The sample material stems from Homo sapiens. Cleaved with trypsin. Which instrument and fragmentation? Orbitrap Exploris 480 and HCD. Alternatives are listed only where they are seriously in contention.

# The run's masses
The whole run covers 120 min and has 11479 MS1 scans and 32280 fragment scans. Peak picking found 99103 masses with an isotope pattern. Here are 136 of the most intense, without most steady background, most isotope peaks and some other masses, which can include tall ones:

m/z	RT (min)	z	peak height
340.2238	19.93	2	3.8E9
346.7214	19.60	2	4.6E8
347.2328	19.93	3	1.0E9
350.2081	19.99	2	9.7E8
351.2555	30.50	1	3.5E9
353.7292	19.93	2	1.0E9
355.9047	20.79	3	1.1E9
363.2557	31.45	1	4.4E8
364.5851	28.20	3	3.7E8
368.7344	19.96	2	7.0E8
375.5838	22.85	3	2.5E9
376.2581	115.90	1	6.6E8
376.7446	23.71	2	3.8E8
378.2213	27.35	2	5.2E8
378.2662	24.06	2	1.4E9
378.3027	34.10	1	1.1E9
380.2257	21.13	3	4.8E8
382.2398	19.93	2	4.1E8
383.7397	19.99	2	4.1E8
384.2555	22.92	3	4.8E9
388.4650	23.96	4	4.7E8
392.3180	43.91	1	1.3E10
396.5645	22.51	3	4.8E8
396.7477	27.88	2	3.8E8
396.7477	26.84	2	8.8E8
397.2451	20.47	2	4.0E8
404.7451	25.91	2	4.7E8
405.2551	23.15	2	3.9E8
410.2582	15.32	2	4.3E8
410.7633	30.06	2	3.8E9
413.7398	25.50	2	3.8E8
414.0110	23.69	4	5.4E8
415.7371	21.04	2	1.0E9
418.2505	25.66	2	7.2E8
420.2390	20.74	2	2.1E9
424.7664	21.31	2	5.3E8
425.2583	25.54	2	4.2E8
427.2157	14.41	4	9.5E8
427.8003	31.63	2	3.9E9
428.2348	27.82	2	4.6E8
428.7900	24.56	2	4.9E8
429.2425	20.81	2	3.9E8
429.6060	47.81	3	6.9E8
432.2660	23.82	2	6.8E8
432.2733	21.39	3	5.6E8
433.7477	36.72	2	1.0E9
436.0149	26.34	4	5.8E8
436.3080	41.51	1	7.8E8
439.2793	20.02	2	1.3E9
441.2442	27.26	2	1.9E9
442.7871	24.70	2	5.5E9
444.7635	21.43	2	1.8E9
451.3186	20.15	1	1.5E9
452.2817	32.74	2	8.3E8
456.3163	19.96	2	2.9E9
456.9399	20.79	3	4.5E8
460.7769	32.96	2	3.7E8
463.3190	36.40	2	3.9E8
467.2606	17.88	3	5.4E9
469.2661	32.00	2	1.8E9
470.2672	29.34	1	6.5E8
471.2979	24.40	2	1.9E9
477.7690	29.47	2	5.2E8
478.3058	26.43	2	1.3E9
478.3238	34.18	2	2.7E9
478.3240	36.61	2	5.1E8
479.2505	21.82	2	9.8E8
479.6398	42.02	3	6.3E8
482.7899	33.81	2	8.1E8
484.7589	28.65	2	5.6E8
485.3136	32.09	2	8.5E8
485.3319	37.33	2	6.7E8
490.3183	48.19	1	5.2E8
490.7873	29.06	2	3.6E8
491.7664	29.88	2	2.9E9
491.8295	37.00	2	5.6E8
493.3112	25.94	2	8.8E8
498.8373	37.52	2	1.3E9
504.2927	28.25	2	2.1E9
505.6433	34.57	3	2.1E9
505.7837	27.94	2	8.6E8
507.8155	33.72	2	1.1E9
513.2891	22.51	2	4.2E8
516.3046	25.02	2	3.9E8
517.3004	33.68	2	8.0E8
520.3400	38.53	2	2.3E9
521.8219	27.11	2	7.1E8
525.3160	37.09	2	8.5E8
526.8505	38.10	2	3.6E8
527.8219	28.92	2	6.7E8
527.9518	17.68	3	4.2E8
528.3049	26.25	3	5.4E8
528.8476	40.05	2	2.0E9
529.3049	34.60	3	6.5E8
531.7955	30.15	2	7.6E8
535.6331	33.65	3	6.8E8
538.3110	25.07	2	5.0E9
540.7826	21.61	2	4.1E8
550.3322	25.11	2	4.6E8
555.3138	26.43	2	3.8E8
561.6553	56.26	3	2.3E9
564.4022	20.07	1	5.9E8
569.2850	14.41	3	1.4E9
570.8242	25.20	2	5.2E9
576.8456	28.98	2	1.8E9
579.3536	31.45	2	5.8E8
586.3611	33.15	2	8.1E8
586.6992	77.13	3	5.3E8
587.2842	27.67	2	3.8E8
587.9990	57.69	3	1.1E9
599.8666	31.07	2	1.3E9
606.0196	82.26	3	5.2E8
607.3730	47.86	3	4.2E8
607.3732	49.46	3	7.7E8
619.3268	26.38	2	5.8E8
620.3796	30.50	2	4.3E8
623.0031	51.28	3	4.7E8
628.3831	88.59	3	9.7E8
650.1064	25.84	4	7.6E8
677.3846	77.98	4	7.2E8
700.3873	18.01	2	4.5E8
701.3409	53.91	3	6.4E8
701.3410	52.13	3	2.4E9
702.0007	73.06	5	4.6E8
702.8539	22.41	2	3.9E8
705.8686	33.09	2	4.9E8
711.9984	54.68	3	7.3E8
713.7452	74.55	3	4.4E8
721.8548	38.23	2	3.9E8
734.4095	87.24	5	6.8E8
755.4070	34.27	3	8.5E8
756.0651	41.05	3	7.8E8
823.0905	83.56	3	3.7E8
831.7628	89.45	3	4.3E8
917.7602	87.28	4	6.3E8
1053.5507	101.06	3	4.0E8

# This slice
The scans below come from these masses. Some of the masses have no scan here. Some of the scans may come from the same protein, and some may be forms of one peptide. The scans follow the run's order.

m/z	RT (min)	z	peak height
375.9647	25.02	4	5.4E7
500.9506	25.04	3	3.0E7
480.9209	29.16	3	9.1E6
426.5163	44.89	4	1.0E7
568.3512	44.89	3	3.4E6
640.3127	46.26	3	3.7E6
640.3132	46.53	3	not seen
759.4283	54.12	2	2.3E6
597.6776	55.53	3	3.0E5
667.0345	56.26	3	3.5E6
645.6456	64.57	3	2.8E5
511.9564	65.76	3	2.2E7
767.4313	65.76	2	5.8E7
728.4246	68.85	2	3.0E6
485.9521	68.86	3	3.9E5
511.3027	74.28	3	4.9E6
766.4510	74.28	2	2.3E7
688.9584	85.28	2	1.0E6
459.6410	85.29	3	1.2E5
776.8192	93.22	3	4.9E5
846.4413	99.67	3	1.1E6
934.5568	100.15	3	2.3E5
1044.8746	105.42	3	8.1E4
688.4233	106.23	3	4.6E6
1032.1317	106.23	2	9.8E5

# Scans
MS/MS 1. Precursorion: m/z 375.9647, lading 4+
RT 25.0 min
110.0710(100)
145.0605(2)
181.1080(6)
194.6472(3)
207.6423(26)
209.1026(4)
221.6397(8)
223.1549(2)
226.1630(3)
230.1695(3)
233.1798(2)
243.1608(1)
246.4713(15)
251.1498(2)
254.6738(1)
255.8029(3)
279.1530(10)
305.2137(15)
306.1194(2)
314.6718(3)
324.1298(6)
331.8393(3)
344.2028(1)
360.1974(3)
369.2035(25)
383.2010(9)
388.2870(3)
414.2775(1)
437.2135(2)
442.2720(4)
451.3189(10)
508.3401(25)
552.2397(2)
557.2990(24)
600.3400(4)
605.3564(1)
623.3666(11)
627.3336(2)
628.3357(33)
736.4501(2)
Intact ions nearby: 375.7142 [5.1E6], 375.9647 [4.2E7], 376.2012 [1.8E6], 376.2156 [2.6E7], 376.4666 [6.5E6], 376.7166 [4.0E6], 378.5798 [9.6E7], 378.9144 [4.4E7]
Proposed sequence: (+304.21)-HDAHLN(+0.98)GK(+304.21), firm, 99%
Assignments: 110.0710 = immonium H; 628.3357 = b3; 508.3401 = y2; 557.2990 = b2; 305.2137 = cleaved tag; 623.3666 = y3; 279.1530 = b2^2; 451.3189 = y1; 383.2010 = b4^2; 221.6397 = b1^2; 181.1080 = int(AH-CO); 324.1298 = int(DAH); 600.3400 = a3; 209.1026 = int(AH); 442.2720 = b1; 314.6718 = b3^2; 226.1630 = y1^2; 331.8393 = b6^3; 255.8029 = b4^3; 736.4501 = y4; 223.1549 = int(HL-CO); 437.2135 = int(DAHL); 251.1498 = int(HL); 414.2775 = a1; 605.3564 = y3-H2O; 254.6738 = y2^2

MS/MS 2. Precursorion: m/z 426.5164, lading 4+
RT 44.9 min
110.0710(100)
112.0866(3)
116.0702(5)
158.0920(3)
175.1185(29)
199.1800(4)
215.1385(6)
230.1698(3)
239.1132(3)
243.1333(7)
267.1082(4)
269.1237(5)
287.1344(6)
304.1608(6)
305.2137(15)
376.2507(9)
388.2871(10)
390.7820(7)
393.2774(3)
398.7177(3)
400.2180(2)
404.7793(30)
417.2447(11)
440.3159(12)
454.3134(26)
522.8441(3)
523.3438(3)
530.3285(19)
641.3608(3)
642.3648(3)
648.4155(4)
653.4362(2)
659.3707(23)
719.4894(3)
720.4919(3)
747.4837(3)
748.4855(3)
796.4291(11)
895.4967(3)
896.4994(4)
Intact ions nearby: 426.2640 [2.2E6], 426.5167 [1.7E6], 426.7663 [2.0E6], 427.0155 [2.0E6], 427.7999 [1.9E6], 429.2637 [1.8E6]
Proposed sequence: (+304.21)-AK(+304.21)VHELIER, firm, 99%
Assignments: 110.0710 = immonium H; 404.7793 = b2^2; 175.1185 = y1; 454.3134 = b3^2; 659.3707 = y5; 530.3285 = y4; 305.2137 = cleaved tag; 796.4291 = y6; 417.2447 = y3; 376.2507 = b1; 243.1333 = int(EL); 304.1608 = y2; 287.1344 = y2-NH3; 215.1385 = int(EL-CO); 267.1082 = int(HE); 158.0920 = y1-NH3; 895.4967 = y7; 112.0866 = immonium R-NH3; 523.3438 = b4^2 isotope; 641.3608 = y5-H2O; 398.7177 = y6^2; 239.1132 = int(HE-CO); 522.8441 = b4^2; 400.2180 = y3-NH3

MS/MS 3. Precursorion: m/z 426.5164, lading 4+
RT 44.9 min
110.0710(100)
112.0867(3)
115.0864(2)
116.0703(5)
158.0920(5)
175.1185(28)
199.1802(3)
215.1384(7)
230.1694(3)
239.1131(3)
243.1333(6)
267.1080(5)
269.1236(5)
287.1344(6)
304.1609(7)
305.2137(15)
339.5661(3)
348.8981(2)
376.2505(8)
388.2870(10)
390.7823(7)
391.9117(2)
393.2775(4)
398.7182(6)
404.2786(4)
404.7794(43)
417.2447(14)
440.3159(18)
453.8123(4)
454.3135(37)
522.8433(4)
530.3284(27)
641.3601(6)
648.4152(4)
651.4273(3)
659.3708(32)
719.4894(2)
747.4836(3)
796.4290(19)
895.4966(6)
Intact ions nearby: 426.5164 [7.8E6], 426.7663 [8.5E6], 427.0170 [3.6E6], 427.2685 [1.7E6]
Same precursor as scan 2 and at about the same time. Recurring here: that scan's y1, y2, y3, y4, y5, y6, y6^2 and y7.
Proposed sequence: (+304.21)-AK(+304.21)VHELIER, firm, 99%
Assignments: 110.0710 = immonium H; 404.7794 = b2^2; 454.3135 = b3^2; 659.3708 = y5; 175.1185 = y1; 530.3284 = y4; 796.4290 = y6; 305.2137 = cleaved tag; 417.2447 = y3; 376.2505 = b1; 304.1609 = y2; 215.1384 = int(EL-CO); 398.7182 = y6^2; 287.1344 = y2-NH3; 243.1333 = int(EL); 895.4966 = y7; 641.3601 = y5-H2O; 267.1080 = int(HE); 158.0920 = y1-NH3; 522.8433 = b4^2; 239.1131 = int(HE-CO); 112.0867 = immonium R-NH3; 391.9117 = b5^3; 348.8981 = b4^3

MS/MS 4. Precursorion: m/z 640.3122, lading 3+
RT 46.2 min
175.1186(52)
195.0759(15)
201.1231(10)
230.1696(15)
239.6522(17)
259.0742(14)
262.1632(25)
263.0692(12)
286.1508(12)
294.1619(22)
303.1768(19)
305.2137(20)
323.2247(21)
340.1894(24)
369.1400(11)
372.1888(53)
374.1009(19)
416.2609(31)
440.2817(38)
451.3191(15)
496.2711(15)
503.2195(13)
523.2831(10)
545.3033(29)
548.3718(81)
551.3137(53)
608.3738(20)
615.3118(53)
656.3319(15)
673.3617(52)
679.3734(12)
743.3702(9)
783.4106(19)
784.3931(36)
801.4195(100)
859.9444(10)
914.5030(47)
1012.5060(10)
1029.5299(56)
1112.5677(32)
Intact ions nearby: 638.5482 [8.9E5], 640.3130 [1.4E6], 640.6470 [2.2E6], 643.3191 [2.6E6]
Proposed sequence: (+304.21)-M(+15.99)YQM(+15.99)DIQQELQR, firm, 99%
Assignments: 801.4195 = y6; 1029.5299 = y8; 551.3137 = b2-CH4SO; 615.3118 = b2; 673.3617 = y5; 175.1186 = y1; 914.5030 = y7; 784.3931 = y6-NH3; 1112.5677 = y9-CH4SO; 416.2609 = y3; 545.3033 = y4; 305.2137 = cleaved tag; 303.1768 = y2; 783.4106 = y6-H2O; 656.3319 = y5-NH3; 286.1508 = y2-NH3; 263.0692 = int(M(+15.99)D); 679.3734 = b3-CH4SO; 1012.5060 = y8-NH3; 743.3702 = b3

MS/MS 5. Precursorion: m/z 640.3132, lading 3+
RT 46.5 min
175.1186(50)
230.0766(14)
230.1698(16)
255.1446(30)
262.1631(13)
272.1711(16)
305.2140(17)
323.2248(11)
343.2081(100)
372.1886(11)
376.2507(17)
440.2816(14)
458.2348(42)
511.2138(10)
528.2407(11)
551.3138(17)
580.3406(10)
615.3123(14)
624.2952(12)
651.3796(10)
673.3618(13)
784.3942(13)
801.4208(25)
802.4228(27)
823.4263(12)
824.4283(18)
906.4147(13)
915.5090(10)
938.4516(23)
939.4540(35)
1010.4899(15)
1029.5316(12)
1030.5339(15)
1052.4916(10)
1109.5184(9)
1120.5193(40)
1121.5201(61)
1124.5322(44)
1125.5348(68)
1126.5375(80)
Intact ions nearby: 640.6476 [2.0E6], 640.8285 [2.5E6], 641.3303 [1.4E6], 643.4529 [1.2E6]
Same precursor as scan 4 and at about the same time. The peaks in common include scan 4's b2, y1, y5, y6 and y8.
Proposed sequence: (+304.21)-M(+15.99)YQM(+15.99)DIQQELQR, good, 90%
Assignments: 175.1186 = y1; 801.4208 = y6; 551.3138 = b2-CH4SO; 305.2140 = cleaved tag; 1030.5339 = y8 isotope; 615.3123 = b2; 673.3618 = y5; 784.3942 = y6-NH3; 1029.5316 = y8

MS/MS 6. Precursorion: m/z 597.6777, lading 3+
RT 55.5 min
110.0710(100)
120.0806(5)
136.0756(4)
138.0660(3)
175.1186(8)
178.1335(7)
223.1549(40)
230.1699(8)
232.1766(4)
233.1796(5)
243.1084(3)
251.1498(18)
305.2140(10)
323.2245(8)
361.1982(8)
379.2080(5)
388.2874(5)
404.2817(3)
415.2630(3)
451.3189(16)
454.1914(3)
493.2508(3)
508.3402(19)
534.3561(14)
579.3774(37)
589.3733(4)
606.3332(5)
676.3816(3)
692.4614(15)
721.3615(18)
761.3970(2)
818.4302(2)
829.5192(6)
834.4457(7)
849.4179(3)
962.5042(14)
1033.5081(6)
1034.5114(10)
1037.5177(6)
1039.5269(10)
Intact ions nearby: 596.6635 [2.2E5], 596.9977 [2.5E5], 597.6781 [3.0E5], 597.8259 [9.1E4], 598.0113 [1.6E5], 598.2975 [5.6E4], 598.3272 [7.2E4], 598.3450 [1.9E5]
Proposed sequence: HIQNIDIQHLAGK(+304.21), firm, 99%
Assignments: 110.0710 = immonium H; 223.1549 = a2; 579.3774 = y3; 508.3402 = y2; 251.1498 = b2; 721.3615 = b6; 451.3189 = y1; 692.4614 = y4; 962.5042 = b8; 305.2140 = cleaved tag; 361.1982 = b3-H2O; 834.4457 = b7; 829.5192 = y5; 379.2080 = b3; 606.3332 = b5; 243.1084 = int(QN); 415.2630 = y5^2; 493.2508 = b4

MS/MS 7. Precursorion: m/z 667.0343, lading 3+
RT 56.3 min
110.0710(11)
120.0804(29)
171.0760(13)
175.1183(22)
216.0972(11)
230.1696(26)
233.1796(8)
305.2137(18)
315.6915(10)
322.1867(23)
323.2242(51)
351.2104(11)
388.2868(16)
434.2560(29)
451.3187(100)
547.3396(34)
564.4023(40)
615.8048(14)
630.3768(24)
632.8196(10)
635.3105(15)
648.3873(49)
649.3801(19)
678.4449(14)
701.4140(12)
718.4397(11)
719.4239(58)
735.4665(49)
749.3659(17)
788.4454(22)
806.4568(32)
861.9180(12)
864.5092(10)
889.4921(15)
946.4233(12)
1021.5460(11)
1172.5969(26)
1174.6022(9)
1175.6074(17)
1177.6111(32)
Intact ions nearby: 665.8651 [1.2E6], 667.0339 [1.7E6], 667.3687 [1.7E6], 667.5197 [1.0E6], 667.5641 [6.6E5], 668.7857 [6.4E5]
Proposed sequence: (+304.21)-EITASTNNEGNLK(+304.21), firm, 99%
Assignments: 451.3187 = y1; 719.4239 = b4; 735.4665 = y4; 648.3873 = b3; 564.4023 = y2; 547.3396 = b2; 806.4568 = b5; 434.2560 = b1; 630.3768 = b3-H2O; 788.4454 = b5-H2O; 305.2137 = cleaved tag; 889.4921 = b6-H2O; 678.4449 = y3; 701.4140 = b4-H2O; 718.4397 = y4-NH3; 1021.5460 = b7; 216.0972 = int(TN); 864.5092 = y5

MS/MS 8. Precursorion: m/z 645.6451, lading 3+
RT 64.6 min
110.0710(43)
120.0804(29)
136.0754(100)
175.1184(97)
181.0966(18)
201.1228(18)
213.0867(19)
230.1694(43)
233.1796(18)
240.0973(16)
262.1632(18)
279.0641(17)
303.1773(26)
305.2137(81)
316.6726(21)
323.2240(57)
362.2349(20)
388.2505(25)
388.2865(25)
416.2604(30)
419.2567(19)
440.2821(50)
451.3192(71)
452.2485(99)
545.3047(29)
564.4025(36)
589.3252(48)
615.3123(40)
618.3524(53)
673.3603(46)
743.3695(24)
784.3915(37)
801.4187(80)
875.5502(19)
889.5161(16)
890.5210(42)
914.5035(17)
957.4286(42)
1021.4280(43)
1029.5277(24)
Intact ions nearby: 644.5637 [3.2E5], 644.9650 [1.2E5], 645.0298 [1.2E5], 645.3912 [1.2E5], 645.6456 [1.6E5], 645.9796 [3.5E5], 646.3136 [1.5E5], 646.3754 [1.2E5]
Compared with scan 5, this peptide measures about 16.00 Da heavier. Recurring here: that scan's b2, y1, y5, y6 and y8.
Proposed sequence: (+304.21)-M(+15.99)YQM(+31.99)DIQQELQR, good, 90%
Assignments: 136.0754 = immonium Y; 452.2485 = b1; 175.1184 = y1; 305.2137 = cleaved tag; 801.4187 = y6; 673.3603 = y5; 1021.4280 = b5; 957.4286 = b5-CH4SO; 615.3123 = b2; 784.3915 = y6-NH3; 416.2604 = y3; 545.3047 = y4; 303.1773 = y2; 1029.5277 = y8; 743.3695 = b3; 279.0641 = int(M(+31.99)D); 914.5035 = y7

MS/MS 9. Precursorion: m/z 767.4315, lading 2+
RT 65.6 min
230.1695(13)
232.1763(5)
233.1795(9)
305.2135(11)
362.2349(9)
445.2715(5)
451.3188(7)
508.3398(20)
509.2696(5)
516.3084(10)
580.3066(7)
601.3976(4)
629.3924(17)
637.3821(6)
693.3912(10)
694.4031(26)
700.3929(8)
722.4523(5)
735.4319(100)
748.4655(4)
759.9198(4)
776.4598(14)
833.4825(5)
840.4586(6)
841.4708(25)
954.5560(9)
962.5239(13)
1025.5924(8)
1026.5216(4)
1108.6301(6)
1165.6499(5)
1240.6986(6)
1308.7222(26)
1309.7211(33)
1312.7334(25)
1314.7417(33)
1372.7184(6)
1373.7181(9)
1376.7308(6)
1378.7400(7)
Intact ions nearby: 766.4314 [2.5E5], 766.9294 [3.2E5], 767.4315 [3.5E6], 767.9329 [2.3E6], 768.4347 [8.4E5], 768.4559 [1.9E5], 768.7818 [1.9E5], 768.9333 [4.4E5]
Proposed sequence: (+304.21)-GM(+15.99)ALFGEGK(+304.21), firm, 99%
Assignments: 735.4319 = parent-CH4SO^2; 694.4031 = y4; 841.4708 = y5; 508.3398 = y2; 629.3924 = b4-CH4SO; 776.4598 = b5-CH4SO; 962.5239 = b7-CH4SO; 305.2135 = cleaved tag; 693.3912 = b4; 516.3084 = b3-CH4SO; 954.5560 = y6; 362.2349 = b1; 1025.5924 = y7; 451.3188 = y1; 580.3066 = b3; 840.4586 = b5; 637.3821 = y3; 1108.6301 = y8-CH4SO; 833.4825 = b6-CH4SO; 445.2715 = b2-CH4SO; 509.2696 = b2; 1026.5216 = b7

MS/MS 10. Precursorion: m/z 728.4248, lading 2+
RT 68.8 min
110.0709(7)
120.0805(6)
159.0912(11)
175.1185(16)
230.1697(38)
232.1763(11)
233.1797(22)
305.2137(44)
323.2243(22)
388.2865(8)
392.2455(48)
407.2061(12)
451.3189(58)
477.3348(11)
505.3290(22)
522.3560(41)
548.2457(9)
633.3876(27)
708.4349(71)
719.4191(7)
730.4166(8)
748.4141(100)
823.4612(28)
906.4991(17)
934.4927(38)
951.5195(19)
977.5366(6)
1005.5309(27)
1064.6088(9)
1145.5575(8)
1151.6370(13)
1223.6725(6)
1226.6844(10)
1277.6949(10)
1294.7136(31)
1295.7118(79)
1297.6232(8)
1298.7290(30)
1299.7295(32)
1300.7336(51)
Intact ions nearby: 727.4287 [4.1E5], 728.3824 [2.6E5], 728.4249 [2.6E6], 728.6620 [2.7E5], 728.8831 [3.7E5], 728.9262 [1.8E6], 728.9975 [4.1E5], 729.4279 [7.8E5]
Proposed sequence: (+304.21)-SIQDWAK(+304.21), firm, 99%
Assignments: 748.4141 = b4; 708.4349 = y3; 451.3189 = y1; 392.2455 = b1; 305.2137 = cleaved tag; 522.3560 = y2; 934.4927 = b5; 823.4612 = y4; 1005.5309 = b6; 633.3876 = b3; 505.3290 = b2; 951.5195 = y5; 906.4991 = a5; 159.0912 = immonium W; 477.3348 = a2; 1064.6088 = y6; 719.4191 = parent-H2O^2; 977.5366 = a6

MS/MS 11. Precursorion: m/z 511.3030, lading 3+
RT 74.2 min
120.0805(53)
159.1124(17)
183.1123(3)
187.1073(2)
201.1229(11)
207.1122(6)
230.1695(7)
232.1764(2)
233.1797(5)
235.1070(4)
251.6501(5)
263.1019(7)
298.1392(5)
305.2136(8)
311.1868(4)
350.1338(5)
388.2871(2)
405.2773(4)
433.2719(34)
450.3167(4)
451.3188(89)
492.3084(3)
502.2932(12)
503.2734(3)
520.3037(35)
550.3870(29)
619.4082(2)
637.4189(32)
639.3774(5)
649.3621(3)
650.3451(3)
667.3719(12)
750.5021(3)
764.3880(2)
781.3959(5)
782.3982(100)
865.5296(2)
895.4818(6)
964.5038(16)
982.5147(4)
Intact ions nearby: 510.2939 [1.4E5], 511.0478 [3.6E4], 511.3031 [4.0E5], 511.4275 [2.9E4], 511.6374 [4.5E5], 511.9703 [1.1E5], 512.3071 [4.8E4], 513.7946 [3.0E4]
Proposed sequence: (+304.21)-QSFDLSVK(+304.21), firm, 99%
Assignments: 782.3982 = b4; 451.3188 = y1; 120.0805 = immonium F; 520.3037 = b2; 433.2719 = b1; 637.4189 = y3; 550.3870 = y2; 159.1124 = int(SV-CO); 964.5038 = b6-H2O; 667.3719 = b3; 502.2932 = b2-H2O; 201.1229 = int(LS); 305.2136 = cleaved tag; 263.1019 = int(FD); 895.4818 = b5; 207.1122 = int(SF-CO); 350.1338 = int(SFD); 639.3774 = a3; 235.1070 = int(SF); 405.2773 = a1; 982.5147 = b6; 649.3621 = b3-H2O; 183.1123 = int(LS-H2O); 492.3084 = a2; 750.5021 = y4; 503.2734 = b2-NH3; 650.3451 = b3-NH3; 865.5296 = y5; 187.1073 = int(SV); 619.4082 = y3-H2O; 764.3880 = b4-H2O

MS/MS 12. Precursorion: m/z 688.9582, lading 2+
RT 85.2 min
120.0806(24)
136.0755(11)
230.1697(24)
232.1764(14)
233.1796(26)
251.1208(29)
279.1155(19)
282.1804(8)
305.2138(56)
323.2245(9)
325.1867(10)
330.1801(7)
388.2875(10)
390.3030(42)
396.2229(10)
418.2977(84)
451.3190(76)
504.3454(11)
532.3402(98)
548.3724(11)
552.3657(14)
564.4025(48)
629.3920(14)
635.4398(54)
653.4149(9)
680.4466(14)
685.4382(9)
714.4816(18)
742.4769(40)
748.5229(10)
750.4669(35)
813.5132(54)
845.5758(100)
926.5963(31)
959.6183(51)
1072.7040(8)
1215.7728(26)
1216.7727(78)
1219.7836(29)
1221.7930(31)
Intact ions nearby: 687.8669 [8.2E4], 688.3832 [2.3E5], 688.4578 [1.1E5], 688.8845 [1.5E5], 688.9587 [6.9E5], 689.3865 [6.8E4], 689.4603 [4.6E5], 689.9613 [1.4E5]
Proposed sequence: (+304.21)-INPLALK(+304.21), firm, 99%
Assignments: 845.5758 = y5; 532.3402 = b2; 418.2977 = b1; 451.3190 = y1; 305.2138 = cleaved tag; 813.5132 = b5; 635.4398 = y3; 959.6183 = y6; 564.4025 = y2; 390.3030 = a1; 742.4769 = b4; 926.5963 = b6; 714.4816 = a4; 629.3920 = b3; 680.4466 = parent-NH3^2; 504.3454 = a2; 748.5229 = y4; 396.2229 = int(NPLA); 325.1867 = int(NPL); 282.1804 = int(PLA)

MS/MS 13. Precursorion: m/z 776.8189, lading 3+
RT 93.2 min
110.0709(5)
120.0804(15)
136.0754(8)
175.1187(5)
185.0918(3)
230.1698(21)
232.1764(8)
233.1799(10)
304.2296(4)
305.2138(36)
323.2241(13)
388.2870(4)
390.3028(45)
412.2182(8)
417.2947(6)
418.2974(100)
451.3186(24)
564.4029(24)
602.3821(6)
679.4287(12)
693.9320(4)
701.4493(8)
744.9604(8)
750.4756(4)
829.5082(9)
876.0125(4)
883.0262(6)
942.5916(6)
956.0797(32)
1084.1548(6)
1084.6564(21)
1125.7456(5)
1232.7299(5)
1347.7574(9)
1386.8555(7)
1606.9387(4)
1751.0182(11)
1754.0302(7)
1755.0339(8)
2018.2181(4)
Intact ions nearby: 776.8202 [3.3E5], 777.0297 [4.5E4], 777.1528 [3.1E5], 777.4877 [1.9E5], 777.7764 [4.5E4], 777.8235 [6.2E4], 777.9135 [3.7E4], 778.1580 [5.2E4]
Proposed sequence: not identified

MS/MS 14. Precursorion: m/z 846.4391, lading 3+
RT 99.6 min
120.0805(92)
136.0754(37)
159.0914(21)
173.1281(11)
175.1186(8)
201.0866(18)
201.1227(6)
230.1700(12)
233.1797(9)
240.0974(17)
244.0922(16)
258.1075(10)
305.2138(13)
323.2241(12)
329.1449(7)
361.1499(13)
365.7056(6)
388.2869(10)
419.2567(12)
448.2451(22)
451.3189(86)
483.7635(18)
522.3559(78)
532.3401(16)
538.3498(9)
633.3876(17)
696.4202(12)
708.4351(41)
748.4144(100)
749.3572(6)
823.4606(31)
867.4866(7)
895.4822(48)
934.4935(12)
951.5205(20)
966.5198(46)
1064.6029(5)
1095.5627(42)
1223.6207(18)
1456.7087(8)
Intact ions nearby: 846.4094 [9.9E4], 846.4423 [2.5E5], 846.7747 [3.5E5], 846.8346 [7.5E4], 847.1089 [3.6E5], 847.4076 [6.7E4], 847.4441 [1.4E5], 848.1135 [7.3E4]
Relative to scan 10, the neutral mass is about 1081.46 Da heavier. Recurring here: scan 10's y1, y2, y3, y4, y5 and y6.
Proposed sequence: (+304.21)-NLTDFAEQYSIQDWAK(+304.21), firm, 99%
Assignments: 748.4144 = b4; 120.0805 = immonium F; 451.3189 = y1; 522.3559 = y2; 895.4822 = b5; 966.5198 = b6; 1095.5627 = b7; 708.4351 = y3; 136.0754 = immonium Y; 823.4606 = y4; 159.0914 = immonium W; 951.5205 = y5; 201.0866 = int(AE); 1223.6207 = b8; 240.0974 = int(EQ-H2O); 633.3876 = b3; 244.0922 = int(QD); 532.3401 = b2; 305.2138 = cleaved tag; 934.4935 = y5-NH3; 419.2567 = b1; 173.1281 = int(SI-CO); 258.1075 = int(EQ); 867.4866 = a5; 329.1449 = int(AEQ); 201.1227 = int(SI); 1064.6029 = y6

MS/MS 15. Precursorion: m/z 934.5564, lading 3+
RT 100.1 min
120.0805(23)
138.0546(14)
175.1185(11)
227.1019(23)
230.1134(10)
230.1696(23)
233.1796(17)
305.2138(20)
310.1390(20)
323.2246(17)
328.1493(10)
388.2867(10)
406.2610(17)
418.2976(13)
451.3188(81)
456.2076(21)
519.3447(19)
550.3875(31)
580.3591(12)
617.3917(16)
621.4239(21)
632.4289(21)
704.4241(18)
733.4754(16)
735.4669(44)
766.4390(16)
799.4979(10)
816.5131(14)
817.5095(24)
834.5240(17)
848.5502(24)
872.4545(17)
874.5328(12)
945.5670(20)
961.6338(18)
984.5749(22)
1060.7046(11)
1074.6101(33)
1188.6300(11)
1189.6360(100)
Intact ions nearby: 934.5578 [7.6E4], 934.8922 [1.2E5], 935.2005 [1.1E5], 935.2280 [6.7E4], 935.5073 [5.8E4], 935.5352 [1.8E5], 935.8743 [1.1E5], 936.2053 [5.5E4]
Proposed sequence: (+304.21)-TIITTPPLK(+304.21)DFSLWEK(+304.21), firm, 99%
Assignments: 451.3188 = y1; 120.0805 = immonium F; 984.5749 = y11^2; 632.4289 = b3; 305.2138 = cleaved tag; 519.3447 = b2; 406.2610 = b1; 834.5240 = b5; 766.4390 = y3; 733.4754 = b4; 816.5131 = b5-H2O; 580.3591 = y2

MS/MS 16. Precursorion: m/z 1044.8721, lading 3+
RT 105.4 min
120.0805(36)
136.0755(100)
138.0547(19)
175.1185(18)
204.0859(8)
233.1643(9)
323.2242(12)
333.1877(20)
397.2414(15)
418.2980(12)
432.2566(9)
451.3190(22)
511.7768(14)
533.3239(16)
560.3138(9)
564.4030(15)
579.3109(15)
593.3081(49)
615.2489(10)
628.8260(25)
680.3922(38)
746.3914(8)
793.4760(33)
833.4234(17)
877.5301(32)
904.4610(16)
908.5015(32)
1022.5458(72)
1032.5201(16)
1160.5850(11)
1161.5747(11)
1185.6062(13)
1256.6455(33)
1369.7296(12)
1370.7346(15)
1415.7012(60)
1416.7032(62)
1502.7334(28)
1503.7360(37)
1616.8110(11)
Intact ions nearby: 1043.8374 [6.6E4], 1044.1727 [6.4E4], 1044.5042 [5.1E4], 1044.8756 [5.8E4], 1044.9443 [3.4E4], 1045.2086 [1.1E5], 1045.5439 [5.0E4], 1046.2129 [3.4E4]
Proposed sequence: (+304.21)-IDFLN(+0.98)NYALFLSPSAQQASWQVSAR via the M+1 peak, good, 90%
Assignments: 136.0755 = immonium Y; 1022.5458 = b6; 1416.7032 = y13 isotope; 1415.7012 = y13; 680.3922 = b3; 1503.7360 = y14 isotope; 120.0805 = immonium F; 1256.6455 = b8; 793.4760 = b4; 908.5015 = b5; 1502.7334 = y14; 333.1877 = y3; 175.1185 = y1; 833.4234 = y7; 1032.5201 = y9; 904.4610 = y8; 533.3239 = b2; 1370.7346 = b9 isotope; 1185.6062 = b7; 418.2980 = b1; 1369.7296 = b9; 1160.5850 = y10; 432.2566 = y4; 560.3138 = y5; 746.3914 = y6

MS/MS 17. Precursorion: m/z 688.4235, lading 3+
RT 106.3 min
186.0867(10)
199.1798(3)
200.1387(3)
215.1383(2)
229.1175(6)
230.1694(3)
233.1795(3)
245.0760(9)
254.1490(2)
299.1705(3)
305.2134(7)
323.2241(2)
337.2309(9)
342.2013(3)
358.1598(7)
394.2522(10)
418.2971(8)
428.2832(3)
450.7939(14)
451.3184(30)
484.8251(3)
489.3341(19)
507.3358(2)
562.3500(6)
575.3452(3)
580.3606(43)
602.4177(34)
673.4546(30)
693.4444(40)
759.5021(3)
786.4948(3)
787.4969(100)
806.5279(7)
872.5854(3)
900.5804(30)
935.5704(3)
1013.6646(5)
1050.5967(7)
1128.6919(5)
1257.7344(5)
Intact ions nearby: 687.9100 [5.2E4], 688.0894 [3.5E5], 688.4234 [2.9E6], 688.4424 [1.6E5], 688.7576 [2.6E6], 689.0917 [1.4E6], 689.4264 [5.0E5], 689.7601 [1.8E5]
Proposed sequence: (+304.21)-IAIANIIDEIIEK(+304.21), firm, 99%
Assignments: 787.4969 = b5; 580.3606 = y2; 693.4444 = y3; 602.4177 = b3; 673.4546 = b4; 900.5804 = b6; 451.3184 = y1; 489.3341 = b2; 186.0867 = int(AN); 245.0760 = int(DE); 418.2971 = b1; 305.2134 = cleaved tag; 358.1598 = int(IDE); 806.5279 = y4; 1050.5967 = y6; 562.3500 = y2-H2O; 229.1175 = int(ID); 1257.7344 = b9; 1013.6646 = b7; 1128.6919 = b8; 759.5021 = a5; 872.5854 = a6; 342.2013 = int(IID); 299.1705 = int(IAN); 935.5704 = y5

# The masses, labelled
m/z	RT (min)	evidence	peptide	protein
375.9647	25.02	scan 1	(+304.21)-HDAHLN(+0.98)GK(+304.21)	APOB
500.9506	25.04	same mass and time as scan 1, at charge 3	(+304.21)-HDAHLN(+0.98)GK(+304.21)	APOB
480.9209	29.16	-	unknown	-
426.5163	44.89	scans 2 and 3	(+304.21)-AK(+304.21)VHELIER	APOB
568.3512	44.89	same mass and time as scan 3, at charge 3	(+304.21)-AK(+304.21)VHELIER	APOB
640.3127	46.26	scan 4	(+304.21)-M(+15.99)YQM(+15.99)DIQQELQR	APOB
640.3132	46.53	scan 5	(+304.21)-M(+15.99)YQM(+15.99)DIQQELQR	APOB
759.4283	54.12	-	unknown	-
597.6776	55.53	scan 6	HIQNIDIQHLAGK(+304.21)	APOB
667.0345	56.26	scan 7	(+304.21)-EITASTNNEGNLK(+304.21)	APOB
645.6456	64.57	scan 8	(+304.21)-M(+15.99)YQM(+31.99)DIQQELQR	APOB
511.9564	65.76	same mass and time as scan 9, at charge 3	(+304.21)-GM(+15.99)ALFGEGK(+304.21)	APOB
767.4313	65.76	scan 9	(+304.21)-GM(+15.99)ALFGEGK(+304.21)	APOB
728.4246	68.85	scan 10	(+304.21)-SIQDWAK(+304.21)	APOB
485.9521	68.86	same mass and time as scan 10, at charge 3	(+304.21)-SIQDWAK(+304.21)	APOB
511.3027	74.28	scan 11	(+304.21)-QSFDLSVK(+304.21)	APOB
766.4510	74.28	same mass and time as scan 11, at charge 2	(+304.21)-QSFDLSVK(+304.21)	APOB
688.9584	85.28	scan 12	(+304.21)-INPLALK(+304.21)	APOB
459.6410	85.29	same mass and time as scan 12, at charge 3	(+304.21)-INPLALK(+304.21)	APOB
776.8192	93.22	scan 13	unknown	-
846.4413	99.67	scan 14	(+304.21)-NLTDFAEQYSIQDWAK(+304.21)	APOB
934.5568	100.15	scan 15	(+304.21)-TIITTPPLK(+304.21)DFSLWEK(+304.21)	APOB
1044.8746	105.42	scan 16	(+304.21)-IDFLN(+0.98)NYALFLSPSAQQASWQVSAR via the M+1 peak	APOB
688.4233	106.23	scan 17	(+304.21)-IAIANIIDEIIEK(+304.21)	APOB
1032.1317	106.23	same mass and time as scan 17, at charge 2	(+304.21)-IAIANIIDEIIEK(+304.21)	APOB

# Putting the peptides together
- Scans 1, 2, 3, 4, 5, 6, 7, 8, 9, 10, 11, 12, 14, 15, 16 and 17: 13 peptides of Apolipoprotein B-100 (APOB, P04114). These scans cover residues 2196-2208, 2272-2284, 2339-2347, 2523-2534, 2560-2575, 2819-2825, 3006-3014, 3021-3028, 3045-3057, 3068-3092, 3140-3155 and 3167-3174 of its 4563 residues.